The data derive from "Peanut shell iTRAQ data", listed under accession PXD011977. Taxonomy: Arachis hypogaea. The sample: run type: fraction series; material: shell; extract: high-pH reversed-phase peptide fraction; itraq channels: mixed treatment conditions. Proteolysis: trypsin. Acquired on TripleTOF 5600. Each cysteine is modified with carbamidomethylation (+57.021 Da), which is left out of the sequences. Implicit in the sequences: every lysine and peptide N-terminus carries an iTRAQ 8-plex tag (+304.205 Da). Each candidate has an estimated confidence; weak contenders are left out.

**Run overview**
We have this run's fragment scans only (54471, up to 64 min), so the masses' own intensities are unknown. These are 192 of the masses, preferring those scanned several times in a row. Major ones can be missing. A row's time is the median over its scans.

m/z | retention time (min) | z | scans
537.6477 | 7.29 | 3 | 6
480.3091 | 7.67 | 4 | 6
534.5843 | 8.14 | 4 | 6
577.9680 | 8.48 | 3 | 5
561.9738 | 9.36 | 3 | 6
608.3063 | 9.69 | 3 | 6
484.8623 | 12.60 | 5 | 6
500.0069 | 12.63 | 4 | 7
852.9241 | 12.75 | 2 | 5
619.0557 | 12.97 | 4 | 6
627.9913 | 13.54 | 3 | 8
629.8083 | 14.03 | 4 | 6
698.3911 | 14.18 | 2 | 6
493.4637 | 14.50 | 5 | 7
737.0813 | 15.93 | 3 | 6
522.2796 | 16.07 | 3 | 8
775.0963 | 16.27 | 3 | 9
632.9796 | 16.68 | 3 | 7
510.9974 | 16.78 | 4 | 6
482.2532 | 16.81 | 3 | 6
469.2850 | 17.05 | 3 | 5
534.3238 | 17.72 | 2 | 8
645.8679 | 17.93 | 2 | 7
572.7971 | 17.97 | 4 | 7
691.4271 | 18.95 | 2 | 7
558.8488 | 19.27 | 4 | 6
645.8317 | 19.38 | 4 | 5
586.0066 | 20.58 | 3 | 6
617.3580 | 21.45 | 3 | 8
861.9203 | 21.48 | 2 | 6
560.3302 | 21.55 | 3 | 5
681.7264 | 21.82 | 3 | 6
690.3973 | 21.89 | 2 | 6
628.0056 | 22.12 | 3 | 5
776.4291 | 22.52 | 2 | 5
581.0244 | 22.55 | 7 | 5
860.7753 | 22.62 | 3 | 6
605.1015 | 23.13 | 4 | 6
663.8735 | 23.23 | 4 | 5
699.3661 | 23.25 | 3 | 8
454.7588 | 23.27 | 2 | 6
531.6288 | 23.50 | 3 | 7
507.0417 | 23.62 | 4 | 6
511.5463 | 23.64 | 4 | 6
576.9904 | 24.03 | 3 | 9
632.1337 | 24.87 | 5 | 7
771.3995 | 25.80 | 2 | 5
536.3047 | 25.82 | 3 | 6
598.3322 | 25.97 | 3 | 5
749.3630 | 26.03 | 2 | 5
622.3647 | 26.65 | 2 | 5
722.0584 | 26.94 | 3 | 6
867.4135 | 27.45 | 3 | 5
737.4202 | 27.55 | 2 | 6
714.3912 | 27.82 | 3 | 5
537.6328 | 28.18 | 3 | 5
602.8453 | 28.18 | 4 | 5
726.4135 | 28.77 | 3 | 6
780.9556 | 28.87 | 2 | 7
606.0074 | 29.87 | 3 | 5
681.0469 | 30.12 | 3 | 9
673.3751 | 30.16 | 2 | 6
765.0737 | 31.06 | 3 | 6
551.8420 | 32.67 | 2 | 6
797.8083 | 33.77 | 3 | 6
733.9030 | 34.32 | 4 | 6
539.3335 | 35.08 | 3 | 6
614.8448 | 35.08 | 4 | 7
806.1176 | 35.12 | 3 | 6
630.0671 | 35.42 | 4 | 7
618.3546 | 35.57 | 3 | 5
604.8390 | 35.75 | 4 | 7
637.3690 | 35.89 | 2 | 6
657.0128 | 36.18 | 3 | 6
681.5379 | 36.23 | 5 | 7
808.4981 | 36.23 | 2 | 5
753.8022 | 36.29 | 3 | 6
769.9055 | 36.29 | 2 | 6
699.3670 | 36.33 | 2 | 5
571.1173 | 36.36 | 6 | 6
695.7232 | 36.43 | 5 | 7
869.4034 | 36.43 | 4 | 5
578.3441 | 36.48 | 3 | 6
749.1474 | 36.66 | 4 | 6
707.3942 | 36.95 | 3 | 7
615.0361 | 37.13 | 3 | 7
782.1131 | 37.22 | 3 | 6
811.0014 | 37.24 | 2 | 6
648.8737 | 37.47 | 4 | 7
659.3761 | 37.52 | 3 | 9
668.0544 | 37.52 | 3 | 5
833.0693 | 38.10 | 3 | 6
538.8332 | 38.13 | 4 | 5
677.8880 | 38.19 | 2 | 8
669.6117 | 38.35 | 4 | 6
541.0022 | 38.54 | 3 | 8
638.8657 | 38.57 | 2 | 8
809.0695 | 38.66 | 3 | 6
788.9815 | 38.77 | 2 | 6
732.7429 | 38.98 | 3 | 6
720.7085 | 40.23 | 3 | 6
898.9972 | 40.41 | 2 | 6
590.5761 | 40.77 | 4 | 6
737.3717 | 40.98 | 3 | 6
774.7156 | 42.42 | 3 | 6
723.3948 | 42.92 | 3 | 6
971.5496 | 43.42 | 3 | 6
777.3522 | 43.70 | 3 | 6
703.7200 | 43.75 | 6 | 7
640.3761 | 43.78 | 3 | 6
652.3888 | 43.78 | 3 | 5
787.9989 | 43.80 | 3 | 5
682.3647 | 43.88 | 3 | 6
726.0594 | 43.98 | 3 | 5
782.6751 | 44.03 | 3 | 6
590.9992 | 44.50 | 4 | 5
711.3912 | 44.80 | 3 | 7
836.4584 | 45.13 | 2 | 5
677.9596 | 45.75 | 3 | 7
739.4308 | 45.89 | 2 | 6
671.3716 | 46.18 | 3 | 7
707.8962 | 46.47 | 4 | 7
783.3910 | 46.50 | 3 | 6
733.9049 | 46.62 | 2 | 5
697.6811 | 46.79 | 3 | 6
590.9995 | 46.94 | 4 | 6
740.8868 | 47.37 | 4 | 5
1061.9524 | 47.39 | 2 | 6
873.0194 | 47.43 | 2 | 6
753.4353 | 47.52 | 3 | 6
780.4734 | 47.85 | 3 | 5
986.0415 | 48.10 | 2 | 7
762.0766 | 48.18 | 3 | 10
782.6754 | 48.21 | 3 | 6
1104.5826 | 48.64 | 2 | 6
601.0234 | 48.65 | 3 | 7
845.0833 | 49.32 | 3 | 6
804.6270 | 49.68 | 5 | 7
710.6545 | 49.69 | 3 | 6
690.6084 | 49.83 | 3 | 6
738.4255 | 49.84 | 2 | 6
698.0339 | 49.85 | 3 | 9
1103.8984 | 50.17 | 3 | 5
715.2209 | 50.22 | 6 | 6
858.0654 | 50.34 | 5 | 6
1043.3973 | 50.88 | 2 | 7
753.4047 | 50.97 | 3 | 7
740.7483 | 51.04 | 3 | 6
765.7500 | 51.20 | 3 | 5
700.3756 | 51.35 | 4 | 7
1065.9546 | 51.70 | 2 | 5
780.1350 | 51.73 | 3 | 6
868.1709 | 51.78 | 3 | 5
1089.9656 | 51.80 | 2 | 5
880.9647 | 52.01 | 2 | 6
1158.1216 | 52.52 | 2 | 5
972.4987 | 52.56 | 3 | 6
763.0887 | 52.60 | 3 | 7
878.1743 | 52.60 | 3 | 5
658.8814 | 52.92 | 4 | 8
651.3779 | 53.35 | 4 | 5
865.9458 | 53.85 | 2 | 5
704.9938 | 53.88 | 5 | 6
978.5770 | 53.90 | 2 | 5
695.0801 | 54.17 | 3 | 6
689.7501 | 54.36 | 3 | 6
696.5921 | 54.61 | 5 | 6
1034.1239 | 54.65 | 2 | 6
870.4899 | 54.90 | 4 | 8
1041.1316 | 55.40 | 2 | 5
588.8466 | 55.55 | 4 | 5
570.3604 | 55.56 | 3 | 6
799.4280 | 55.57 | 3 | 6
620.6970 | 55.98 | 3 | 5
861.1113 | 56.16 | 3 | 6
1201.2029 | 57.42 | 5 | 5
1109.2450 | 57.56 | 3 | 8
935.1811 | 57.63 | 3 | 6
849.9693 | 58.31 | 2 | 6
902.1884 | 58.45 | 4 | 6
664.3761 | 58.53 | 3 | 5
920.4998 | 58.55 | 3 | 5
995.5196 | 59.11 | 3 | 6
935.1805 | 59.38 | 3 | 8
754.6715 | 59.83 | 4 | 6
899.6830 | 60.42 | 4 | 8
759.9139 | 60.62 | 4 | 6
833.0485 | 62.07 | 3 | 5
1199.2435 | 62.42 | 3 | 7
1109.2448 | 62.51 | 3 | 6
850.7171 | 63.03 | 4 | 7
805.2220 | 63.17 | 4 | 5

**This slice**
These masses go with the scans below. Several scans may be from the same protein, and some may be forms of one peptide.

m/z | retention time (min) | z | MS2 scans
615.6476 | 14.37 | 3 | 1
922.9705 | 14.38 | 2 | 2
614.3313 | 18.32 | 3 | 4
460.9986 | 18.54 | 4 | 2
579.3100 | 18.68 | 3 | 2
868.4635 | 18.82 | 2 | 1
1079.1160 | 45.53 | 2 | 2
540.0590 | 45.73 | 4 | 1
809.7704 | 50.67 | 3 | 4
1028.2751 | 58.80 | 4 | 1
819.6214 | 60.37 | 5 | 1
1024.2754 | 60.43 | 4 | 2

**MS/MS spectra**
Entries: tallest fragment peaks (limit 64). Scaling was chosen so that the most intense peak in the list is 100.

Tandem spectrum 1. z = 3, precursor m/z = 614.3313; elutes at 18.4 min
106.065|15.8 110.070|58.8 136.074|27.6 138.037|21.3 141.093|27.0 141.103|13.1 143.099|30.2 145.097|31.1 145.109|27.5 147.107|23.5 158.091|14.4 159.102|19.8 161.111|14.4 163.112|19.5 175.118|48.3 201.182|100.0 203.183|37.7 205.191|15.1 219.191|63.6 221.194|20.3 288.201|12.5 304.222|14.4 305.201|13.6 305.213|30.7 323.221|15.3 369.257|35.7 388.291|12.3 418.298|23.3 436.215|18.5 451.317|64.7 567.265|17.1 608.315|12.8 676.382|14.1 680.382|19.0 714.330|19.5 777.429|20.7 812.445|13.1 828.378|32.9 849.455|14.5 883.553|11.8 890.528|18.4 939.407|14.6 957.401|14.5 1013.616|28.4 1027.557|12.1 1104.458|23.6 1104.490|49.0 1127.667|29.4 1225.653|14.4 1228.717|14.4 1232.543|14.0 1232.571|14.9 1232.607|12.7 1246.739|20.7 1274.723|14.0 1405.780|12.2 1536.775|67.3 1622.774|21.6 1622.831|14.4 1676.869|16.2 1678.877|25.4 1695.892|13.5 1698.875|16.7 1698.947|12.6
Sequences that fit:
#1 KFENFMSSSR, probability 99%
Fragment matches:
y1-NH3: 158.091
y1: 175.118
whole tag: 305.213
b1++: 369.257
y4: 436.215
y5: 567.265
y6: 714.330
y7: 828.378
y8-H2O: 939.407
y8: 957.401
b3: 1013.616
y9: 1104.490
b4: 1127.667
a5: 1246.739
b5: 1274.723
b6: 1405.780

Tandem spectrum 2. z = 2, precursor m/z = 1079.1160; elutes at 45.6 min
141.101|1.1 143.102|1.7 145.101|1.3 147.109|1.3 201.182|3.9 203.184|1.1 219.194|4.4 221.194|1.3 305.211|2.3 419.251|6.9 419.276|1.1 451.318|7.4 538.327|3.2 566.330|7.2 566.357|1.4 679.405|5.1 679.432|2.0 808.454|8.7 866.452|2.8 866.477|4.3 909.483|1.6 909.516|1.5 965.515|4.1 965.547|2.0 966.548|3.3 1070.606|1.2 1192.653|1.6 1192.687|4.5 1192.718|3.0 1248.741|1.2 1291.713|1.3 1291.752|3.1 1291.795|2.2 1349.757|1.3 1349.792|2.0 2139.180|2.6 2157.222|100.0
Sequences that fit:
#1 NFLETGLIVGGWDK, probability 99%
Fragment matches:
whole tag: 305.211
b1: 419.251
y1: 451.318
a2: 538.327
b2: 566.330
b3: 679.405
b4: 808.454
y5: 866.477
b5: 909.483
y6: 965.547
precursor-NH3++: 1070.606
b8: 1192.687
y9: 1248.741
b9: 1291.752
y10: 1349.757
precursor: 2157.222

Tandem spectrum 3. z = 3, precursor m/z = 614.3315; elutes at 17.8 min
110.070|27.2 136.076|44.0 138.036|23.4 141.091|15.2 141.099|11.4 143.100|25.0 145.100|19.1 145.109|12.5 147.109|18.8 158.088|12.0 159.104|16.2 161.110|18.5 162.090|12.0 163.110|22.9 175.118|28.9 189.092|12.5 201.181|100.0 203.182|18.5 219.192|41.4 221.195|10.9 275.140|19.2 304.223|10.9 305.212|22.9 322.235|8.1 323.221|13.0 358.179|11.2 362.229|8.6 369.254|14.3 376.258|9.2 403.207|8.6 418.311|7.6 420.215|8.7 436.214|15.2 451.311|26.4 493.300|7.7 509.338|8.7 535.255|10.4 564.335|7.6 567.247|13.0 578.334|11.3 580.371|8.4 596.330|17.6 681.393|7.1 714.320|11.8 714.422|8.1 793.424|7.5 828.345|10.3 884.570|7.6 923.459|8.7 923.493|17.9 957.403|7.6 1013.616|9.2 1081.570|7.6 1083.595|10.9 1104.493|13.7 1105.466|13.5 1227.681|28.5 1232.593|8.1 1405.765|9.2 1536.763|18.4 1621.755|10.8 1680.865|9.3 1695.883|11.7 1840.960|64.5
The same precursor as scan 1. Recurring here: that scan's b1++, b3, b6, y1, y4, y6, y8 and y9.
Sequences that fit:
#1 KFENFMSSSR, probability 90%
Fragment matches:
y1-NH3: 158.088
y1: 175.118
whole tag: 305.212
b1++: 369.254
y4: 436.214
b4++: 564.335
y5: 567.247
y6: 714.320
y7: 828.345
b2: 884.570
y8: 957.403
b3: 1013.616
y9: 1104.493
b6: 1405.765
precursor: 1840.960

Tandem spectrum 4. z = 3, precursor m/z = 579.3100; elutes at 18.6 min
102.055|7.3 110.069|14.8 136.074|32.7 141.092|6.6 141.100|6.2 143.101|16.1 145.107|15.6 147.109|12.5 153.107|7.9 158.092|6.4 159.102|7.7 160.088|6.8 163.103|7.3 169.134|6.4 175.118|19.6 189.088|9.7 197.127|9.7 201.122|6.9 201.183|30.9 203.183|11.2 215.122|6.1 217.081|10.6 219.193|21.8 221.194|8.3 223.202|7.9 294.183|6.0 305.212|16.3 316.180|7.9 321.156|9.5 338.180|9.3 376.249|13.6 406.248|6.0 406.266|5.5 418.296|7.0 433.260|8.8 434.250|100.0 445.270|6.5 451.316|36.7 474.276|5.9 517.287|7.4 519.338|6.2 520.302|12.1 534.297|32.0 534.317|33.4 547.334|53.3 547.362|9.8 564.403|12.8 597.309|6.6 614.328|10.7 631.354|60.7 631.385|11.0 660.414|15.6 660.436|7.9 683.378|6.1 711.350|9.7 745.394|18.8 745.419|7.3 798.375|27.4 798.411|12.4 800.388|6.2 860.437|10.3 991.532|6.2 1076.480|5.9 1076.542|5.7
Sequences that fit:
#1 ELLSEDNPPVYR, probability 99%
Fragment matches:
imm E: 102.055
imm Y: 136.074
y1-NH3: 158.092
PV-CO internal: 169.134
y1: 175.118
SE-CO internal: 189.088
PV internal: 197.127
LS internal: 201.122
SE internal: 217.081
whole tag: 305.212
y5++: 316.180
y2-NH3: 321.156
y2: 338.180
a1: 406.266
b1: 434.250
y4-NH3: 517.287
a2: 519.338
y4: 534.297
b2: 547.334
y5-NH3: 614.328
y5: 631.354
b3: 660.414
y6: 745.394
y7: 860.437
b6: 991.532
y9: 1076.480

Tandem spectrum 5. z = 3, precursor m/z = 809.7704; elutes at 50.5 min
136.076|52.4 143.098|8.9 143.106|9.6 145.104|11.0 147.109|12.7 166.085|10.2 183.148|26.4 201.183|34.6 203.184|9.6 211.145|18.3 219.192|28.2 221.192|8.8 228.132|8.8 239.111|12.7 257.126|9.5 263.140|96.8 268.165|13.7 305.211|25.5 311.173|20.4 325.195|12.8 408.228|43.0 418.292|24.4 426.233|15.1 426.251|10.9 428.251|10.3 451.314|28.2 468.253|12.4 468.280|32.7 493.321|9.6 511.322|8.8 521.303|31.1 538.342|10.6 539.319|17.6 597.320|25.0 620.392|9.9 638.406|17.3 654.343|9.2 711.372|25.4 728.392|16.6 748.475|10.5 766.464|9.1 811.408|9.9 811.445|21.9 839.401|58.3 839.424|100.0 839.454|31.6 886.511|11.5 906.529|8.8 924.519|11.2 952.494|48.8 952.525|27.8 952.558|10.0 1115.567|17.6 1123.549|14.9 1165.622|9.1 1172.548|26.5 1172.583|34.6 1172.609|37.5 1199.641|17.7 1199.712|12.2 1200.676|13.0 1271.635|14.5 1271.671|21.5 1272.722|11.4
Sequences that fit:
#1 YEGGQIYGVPLGGTIVQQPF, probability 99%
Fragment matches:
imm Y: 136.076
y1: 166.085
y2: 263.140
PLG internal: 268.165
whole tag: 305.211
b1: 468.280
PLGGTI internal: 539.319
b2: 597.320
b3: 654.343
b4: 711.372
b5: 839.424
a6: 924.519
b6: 952.494
b7: 1115.567
b8: 1172.583
b9: 1271.671

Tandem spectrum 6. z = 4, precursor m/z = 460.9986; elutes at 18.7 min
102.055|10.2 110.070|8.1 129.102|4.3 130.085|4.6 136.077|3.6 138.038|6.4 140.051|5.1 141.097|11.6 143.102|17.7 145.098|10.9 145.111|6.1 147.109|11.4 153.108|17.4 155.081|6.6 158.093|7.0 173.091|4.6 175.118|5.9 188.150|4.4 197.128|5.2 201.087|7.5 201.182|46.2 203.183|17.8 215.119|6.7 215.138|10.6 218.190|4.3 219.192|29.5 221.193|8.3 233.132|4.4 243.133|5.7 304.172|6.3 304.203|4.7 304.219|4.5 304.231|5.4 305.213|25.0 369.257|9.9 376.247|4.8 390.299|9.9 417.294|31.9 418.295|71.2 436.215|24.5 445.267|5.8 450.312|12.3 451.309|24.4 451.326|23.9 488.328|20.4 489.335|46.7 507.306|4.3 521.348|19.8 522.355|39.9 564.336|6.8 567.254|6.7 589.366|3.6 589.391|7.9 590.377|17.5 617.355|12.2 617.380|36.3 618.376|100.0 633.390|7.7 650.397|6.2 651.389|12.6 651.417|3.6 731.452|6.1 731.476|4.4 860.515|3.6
Same neutral mass as scan 1, at another charge and at about the same time. Recurring here: that scan's b1++, y1, y4 and y5.
Sequences that fit:
#1 KFENFMSSSR, probability 90%
Fragment matches:
imm E: 102.055
y1-NH3: 158.093
y1: 175.118
whole tag: 305.213
b1++: 369.257
y4: 436.215
b3++: 507.306
b4++: 564.336
y5: 567.254

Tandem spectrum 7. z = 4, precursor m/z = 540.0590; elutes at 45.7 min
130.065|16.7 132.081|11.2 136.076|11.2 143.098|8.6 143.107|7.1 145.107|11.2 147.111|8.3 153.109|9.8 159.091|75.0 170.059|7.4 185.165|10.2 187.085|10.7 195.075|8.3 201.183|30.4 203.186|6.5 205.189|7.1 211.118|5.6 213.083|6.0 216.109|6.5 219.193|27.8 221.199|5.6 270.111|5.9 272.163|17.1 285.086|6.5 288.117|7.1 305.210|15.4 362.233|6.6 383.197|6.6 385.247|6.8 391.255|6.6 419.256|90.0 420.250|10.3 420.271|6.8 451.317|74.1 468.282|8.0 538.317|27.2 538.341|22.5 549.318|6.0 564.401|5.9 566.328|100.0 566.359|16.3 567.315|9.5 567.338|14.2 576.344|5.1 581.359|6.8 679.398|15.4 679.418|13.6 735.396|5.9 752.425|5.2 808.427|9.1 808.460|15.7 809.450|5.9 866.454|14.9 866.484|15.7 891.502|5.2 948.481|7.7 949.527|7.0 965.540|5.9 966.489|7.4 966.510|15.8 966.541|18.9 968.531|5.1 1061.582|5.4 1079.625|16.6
Same neutral mass as scan 2, in a different charge state and at about the same time. Recurring here: that scan's b1, b2, b3, b4, y1 and y6.
Sequences that fit:
#1 NFLETGLIVGGWDK, probability 99%
Fragment matches:
imm W: 159.091
TGL internal: 272.163
TGLI internal: 385.247
a1: 391.255
b1: 419.256
y1: 451.317
y2-NH3: 549.318
b2: 566.328
b3: 679.418
y3-NH3: 735.396
y3: 752.425
b4: 808.460
y4: 809.450
y5: 866.454
b5-H2O: 891.502
y6: 965.540
b6: 966.510
b7-H2O: 1061.582
b7: 1079.625

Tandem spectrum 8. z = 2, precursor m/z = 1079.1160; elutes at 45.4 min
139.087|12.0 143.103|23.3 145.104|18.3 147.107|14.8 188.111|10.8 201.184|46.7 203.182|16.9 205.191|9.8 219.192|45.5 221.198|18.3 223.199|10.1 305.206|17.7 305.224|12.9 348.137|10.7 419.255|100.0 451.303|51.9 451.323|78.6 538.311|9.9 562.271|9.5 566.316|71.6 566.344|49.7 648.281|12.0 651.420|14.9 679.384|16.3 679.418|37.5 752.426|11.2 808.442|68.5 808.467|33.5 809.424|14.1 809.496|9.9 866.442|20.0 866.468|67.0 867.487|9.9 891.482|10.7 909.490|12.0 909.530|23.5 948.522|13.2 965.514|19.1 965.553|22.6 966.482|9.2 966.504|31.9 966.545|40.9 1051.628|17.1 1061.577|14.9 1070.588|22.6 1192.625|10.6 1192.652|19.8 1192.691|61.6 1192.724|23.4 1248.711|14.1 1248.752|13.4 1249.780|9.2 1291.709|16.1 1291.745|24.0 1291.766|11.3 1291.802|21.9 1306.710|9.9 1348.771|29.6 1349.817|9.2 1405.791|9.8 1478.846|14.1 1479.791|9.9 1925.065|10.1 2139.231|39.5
Same precursor as scan 2 and at about the same time. The peaks in common include that scan's b3, b4, b5, b8, b9, y1, y5 and y6.
Sequences that fit:
#1 NFLETGLIVGGWDK, probability 99%
Fragment matches:
b1: 419.255
y1: 451.323
b2: 566.316
y2: 566.344
a3: 651.420
b3: 679.418
y3: 752.426
b4: 808.442
y5: 866.468
b5-H2O: 891.482
b5: 909.490
b6-H2O: 948.522
y6: 965.553
b6: 966.504
b7-H2O: 1061.577
precursor-NH3++: 1070.588
b8: 1192.691
y9: 1248.711
b9: 1291.766
b10: 1348.771
b11: 1405.791

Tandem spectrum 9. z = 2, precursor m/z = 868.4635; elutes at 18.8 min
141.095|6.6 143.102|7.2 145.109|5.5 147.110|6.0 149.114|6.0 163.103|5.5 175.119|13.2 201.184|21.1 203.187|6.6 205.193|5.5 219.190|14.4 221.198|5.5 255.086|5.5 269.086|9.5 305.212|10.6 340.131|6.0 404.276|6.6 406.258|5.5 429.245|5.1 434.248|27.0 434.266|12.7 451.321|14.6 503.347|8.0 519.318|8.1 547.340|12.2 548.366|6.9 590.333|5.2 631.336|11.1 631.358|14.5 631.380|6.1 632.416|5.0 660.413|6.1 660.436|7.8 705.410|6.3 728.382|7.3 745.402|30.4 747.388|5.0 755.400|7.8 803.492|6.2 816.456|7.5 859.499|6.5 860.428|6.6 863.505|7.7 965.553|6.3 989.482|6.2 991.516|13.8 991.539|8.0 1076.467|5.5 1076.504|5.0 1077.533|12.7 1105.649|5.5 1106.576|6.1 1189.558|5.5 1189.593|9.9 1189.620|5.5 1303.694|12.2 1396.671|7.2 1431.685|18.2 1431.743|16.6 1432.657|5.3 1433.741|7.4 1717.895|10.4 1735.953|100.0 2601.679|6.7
The same neutral mass as scan 4, in a different charge state and at about the same time. Recurring here: scan 4's b2, b6, y1, y5, y6, y7 and y9.
Sequences that fit:
#1 ELLSEDNPPVYR, probability 99%
Fragment matches:
y1: 175.119
whole tag: 305.212
a1: 406.258
b2: 547.340
y5: 631.358
y6-NH3: 728.382
y6: 745.402
y7: 860.428
y8: 989.482
b6: 991.516
y9: 1076.504
y10: 1189.593

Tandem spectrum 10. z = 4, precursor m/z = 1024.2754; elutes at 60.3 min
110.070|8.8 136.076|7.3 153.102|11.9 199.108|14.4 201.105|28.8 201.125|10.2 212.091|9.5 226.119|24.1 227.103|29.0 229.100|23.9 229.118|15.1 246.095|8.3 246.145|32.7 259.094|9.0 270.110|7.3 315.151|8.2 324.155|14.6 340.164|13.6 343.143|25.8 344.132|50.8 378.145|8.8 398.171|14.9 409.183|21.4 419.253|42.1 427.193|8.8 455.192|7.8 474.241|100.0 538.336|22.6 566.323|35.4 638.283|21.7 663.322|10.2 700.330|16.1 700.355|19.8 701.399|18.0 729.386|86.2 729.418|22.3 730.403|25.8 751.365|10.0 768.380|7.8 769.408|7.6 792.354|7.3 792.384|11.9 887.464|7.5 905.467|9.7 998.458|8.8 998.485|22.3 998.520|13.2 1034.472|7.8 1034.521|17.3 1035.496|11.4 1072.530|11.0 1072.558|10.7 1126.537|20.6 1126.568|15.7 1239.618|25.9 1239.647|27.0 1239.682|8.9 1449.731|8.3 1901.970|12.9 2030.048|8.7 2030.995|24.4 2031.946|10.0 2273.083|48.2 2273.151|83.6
Sequences that fit:
#1 NFYPGDQLPLWHEELEPQNSLLDILGAPEPMNI, probability 90%
Fragment matches:
imm H: 110.070
imm Y: 136.076
EP-CO internal: 199.108
PM-CO internal: 201.105
SL internal: 201.125
PQ internal: 226.119
EP internal: 227.103
PM internal: 229.100
y2-NH3: 229.118
y2: 246.145
EE internal: 259.094
PGD internal: 270.110
PEP internal: 324.155
PMN internal: 343.143
b1: 419.253
PQNS internal: 427.193
PEPM internal: 455.192
y4: 474.241
a2: 538.336
b2: 566.323
PLWHE internal: 663.322
y6: 700.330
a3: 701.399
b3: 729.386
b6: 998.485
b15++: 1072.530
b7: 1126.537
b8: 1239.618
b13: 1901.970
b14: 2030.995
b16: 2273.151

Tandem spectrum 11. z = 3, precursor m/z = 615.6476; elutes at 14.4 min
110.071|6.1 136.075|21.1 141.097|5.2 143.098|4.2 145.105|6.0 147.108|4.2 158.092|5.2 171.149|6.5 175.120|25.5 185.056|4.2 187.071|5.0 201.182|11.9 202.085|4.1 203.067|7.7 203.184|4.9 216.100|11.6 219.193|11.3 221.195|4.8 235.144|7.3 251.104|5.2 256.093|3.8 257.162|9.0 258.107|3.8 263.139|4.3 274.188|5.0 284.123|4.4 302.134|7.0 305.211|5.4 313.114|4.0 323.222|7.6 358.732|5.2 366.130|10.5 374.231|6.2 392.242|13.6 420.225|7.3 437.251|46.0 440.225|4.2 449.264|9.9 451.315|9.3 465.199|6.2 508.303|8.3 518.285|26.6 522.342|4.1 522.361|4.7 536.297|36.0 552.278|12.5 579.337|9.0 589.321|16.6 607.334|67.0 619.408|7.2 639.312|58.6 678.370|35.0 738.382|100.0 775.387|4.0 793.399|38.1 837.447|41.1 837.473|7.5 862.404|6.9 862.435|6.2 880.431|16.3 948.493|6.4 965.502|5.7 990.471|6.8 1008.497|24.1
Sequences that fit:
#1 SGSAADSQVVSDYVR, probability 99%
Fragment matches:
imm Y: 136.075
y1-NH3: 158.092
y1: 175.120
DS-H2O internal: 185.056
AD internal: 187.071
DS internal: 203.067
SQ internal: 216.100
YV-CO internal: 235.144
y2-NH3: 257.162
AAD internal: 258.107
YV internal: 263.139
y2: 274.188
VSD-H2O internal: 284.123
VSD internal: 302.134
whole tag: 305.211
SDY internal: 366.130
b1: 392.242
y3-NH3: 420.225
y3: 437.251
b2: 449.264
VSDY internal: 465.199
a3: 508.303
b3-H2O: 518.285
b3: 536.297
y4: 552.278
a4: 579.337
b4-H2O: 589.321
b4: 607.334
y5: 639.312
b5: 678.370
y6: 738.382
b6-H2O: 775.387
b6: 793.399
y7: 837.447
b7-H2O: 862.435
b7: 880.431
y8-NH3: 948.493
y8: 965.502
b8-H2O: 990.471
b8: 1008.497

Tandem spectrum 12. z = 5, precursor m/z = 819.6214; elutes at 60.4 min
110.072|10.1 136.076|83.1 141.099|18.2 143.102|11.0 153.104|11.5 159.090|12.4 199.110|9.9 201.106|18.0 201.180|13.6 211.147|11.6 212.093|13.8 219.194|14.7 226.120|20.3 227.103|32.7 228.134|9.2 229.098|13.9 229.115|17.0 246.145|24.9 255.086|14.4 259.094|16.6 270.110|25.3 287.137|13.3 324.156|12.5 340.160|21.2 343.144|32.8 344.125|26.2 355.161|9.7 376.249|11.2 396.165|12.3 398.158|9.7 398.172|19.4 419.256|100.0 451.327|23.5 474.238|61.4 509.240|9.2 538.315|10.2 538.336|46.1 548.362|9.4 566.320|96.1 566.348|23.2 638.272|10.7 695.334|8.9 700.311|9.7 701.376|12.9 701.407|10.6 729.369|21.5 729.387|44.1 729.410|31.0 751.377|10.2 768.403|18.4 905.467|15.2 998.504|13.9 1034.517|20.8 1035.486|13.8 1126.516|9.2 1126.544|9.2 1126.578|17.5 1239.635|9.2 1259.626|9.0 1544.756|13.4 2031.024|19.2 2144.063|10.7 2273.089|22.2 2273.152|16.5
Same neutral mass as scan 10, in a different charge state and at about the same time. Recurring here: that scan's b2, b3, b6, b7, b8, b14, y2 and y4.
Sequences that fit:
#1 NFYPGDQLPLWHEELEPQNSLLDILGAPEPMNI, probability 90%
Fragment matches:
imm H: 110.072
imm Y: 136.076
imm W: 159.090
PQ internal: 226.120
EP internal: 227.103
y2-H2O: 228.134
y2-NH3: 229.115
y2: 246.145
EE internal: 259.094
PGD internal: 270.110
PEP internal: 324.156
PQN internal: 340.160
PMN internal: 343.144
EPQ internal: 355.161
b1: 419.256
y4: 474.238
a2: 538.336
b2: 566.320
b3: 729.387
b6: 998.504
b7: 1126.544
b8: 1239.635
b14: 2031.024
b15: 2144.063
b16: 2273.089

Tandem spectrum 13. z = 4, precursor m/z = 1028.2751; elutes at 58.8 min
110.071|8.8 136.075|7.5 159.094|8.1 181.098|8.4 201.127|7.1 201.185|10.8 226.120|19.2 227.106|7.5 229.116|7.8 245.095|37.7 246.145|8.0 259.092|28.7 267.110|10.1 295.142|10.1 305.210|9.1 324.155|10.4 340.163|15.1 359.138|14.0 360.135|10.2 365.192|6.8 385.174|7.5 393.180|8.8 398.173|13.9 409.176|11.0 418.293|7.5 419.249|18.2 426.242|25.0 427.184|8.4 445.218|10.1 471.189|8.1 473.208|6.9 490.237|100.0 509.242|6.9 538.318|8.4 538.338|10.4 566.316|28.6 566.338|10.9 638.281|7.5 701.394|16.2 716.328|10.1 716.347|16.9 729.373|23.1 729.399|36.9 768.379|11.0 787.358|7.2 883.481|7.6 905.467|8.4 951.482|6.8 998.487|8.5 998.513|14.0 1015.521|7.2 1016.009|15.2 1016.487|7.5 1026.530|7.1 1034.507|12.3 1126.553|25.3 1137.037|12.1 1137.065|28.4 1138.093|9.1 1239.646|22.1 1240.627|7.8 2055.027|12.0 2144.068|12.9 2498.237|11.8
Against scan 10, the neutral mass is about 16.00 Da heavier. Recurring here: scan 10's b1, b2, b3, b6, b7 and y2. Moved by the same mass: that scan's y4 to 490.237, y6 to 716.328.
Sequences that fit:
#1 NFYPGDQLPLWHEELEPQNSLLDILGAPEPM(ox)NI, probability 99%
Fragment matches:
imm H: 110.071
imm Y: 136.075
imm W: 159.094
PQ internal: 226.120
y2-NH3: 229.116
PM(ox) internal: 245.095
y2: 246.145
EE internal: 259.092
HE internal: 267.110
PEP internal: 324.155
PQN internal: 340.163
PM(ox)N internal: 359.138
y3: 393.180
b1: 419.249
PEPM(ox) internal: 471.189
y4-NH3: 473.208
y4: 490.237
a2: 538.338
b2: 566.316
a3: 701.394
y6: 716.328
b3: 729.399
y7: 787.358
b13++: 951.482
b6: 998.487
b14++: 1016.009
b7: 1126.553
b16++: 1137.065
b8: 1239.646
b18-H2O++: 1240.627
b15: 2144.068
b18: 2498.237

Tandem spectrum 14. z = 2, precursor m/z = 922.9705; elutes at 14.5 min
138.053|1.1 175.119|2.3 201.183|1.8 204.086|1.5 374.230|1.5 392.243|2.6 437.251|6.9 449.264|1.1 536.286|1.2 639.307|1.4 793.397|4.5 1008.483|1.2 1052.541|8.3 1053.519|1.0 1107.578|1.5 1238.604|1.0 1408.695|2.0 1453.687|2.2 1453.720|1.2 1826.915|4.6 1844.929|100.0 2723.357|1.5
Same neutral mass as scan 11, in a different charge state and at about the same time. The peaks in common include scan 11's b1, b2, b6, b8, y1, y3 and y5.
Sequences that fit:
#1 SGSAADSQVVSDYVR, probability 99%
Fragment matches:
y1: 175.119
b1: 392.243
y3: 437.251
b2: 449.264
y5: 639.307
b6: 793.397
b8: 1008.483
y9: 1052.541
y11: 1238.604
b12: 1408.695
y14: 1453.687
precursor: 1844.929

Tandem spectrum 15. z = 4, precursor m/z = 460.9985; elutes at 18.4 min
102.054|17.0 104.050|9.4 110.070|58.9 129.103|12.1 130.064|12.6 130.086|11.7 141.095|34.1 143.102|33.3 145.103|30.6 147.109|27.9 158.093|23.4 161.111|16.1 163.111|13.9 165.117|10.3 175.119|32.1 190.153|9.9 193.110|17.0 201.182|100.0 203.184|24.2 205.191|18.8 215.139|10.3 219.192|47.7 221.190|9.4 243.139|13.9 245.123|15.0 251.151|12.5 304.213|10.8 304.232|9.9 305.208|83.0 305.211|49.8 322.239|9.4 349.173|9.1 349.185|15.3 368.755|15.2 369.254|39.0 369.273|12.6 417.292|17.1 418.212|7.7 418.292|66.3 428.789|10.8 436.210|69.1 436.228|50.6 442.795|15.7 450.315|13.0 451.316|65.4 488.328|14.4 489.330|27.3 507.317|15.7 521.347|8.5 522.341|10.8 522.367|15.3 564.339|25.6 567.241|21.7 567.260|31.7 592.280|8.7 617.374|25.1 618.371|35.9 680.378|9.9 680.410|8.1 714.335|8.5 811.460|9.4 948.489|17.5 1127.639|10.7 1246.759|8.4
The same precursor as scan 6 and at about the same time. Shared peaks include scan 6's b1++, b3++, b4++, y1, y4 and y5.
Sequences that fit:
#1 KFENFMSSSR, probability 99%
Fragment matches:
imm E: 102.054
imm M: 104.050
y1-NH3: 158.093
y1: 175.119
y2-NH3: 245.123
whole tag: 305.211
y3: 349.185
b1++: 369.254
y4-H2O: 418.212
y4: 436.210
b2++: 442.795
b3++: 507.317
b4++: 564.339
y5: 567.260
y6: 714.335

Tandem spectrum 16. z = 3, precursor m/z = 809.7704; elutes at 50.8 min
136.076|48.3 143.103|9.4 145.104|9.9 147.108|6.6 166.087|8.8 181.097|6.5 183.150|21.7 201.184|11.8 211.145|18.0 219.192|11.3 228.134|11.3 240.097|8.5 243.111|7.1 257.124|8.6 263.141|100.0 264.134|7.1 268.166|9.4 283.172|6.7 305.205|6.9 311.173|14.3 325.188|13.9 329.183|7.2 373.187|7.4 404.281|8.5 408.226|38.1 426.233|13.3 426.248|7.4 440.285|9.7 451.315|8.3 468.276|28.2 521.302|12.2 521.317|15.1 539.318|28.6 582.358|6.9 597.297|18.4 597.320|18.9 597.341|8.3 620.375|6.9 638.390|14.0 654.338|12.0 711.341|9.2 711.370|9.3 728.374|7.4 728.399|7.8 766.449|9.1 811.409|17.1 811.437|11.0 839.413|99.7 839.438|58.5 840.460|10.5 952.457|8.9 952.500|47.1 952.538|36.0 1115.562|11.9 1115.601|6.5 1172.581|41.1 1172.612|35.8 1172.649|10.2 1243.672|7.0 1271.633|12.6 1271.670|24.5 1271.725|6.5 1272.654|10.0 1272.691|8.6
The same precursor as scan 5 and at about the same time. Recurring here: scan 5's b4, b5, b6, b7, b8, b9, y1 and y2.
Sequences that fit:
#1 YEGGQIYGVPLGGTIVQQPF, probability 99%
Fragment matches:
imm Y: 136.076
y1: 166.087
PL-CO internal: 183.150
PL internal: 211.145
VQ internal: 228.134
GGQ internal: 243.111
QQ internal: 257.124
y2: 263.141
PLG internal: 268.166
PLGG internal: 325.188
LGGT internal: 329.183
y3-H2O: 373.187
PLGGT internal: 426.233
a1: 440.285
b1: 468.276
PLGGTI internal: 539.318
b2: 597.320
b3: 654.338
b4: 711.370
b5: 839.413
b6: 952.500
b7: 1115.562
b8: 1172.581
b9: 1271.670

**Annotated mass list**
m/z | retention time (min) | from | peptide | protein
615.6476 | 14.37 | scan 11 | SGSAADSQVVSDYVR | Proteasome subunit beta (A0A445B427)
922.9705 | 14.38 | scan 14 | SGSAADSQVVSDYVR | Proteasome subunit beta (A0A445B427)
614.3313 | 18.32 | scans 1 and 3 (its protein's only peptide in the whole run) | KFENFMSSSR | ornithine carbamoyltransferase (A0A444YWV9) (rests on one peptide)
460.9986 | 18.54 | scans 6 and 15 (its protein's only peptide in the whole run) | KFENFMSSSR | ornithine carbamoyltransferase (A0A444YWV9) (rests on one peptide)
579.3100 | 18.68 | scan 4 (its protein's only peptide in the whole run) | ELLSEDNPPVYR | Fe2OG dioxygenase domain-containing protein (A0A444YXU3) (rests on one peptide)
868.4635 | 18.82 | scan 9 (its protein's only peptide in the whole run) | ELLSEDNPPVYR | Fe2OG dioxygenase domain-containing protein (A0A444YXU3) (rests on one peptide)
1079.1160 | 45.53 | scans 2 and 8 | NFLETGLIVGGWDK | Proteasome subunit beta (A0A445B427)
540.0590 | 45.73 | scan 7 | NFLETGLIVGGWDK | Proteasome subunit beta (A0A445B427)
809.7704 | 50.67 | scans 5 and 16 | YEGGQIYGVPLGGTIVQQPF | Proteasome subunit beta (A0A445B427)
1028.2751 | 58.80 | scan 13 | NFYPGDQLPLWHEELEPQNSLLDILGAPEPM(ox)NI | Proteasome subunit beta (A0A445B427)
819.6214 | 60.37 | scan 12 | NFYPGDQLPLWHEELEPQNSLLDILGAPEPMNI | Proteasome subunit beta (A0A445B427)
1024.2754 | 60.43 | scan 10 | NFYPGDQLPLWHEELEPQNSLLDILGAPEPMNI | Proteasome subunit beta (A0A445B427)

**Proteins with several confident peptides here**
- Scans 2, 5, 7, 8, 10, 11, 12, 13, 14 and 16: 4 peptides of Proteasome subunit beta (Ahy_A10g048019, A0A445B427). These scans cover residues 60-74, 106-139 and 219-251 of its 251 residues.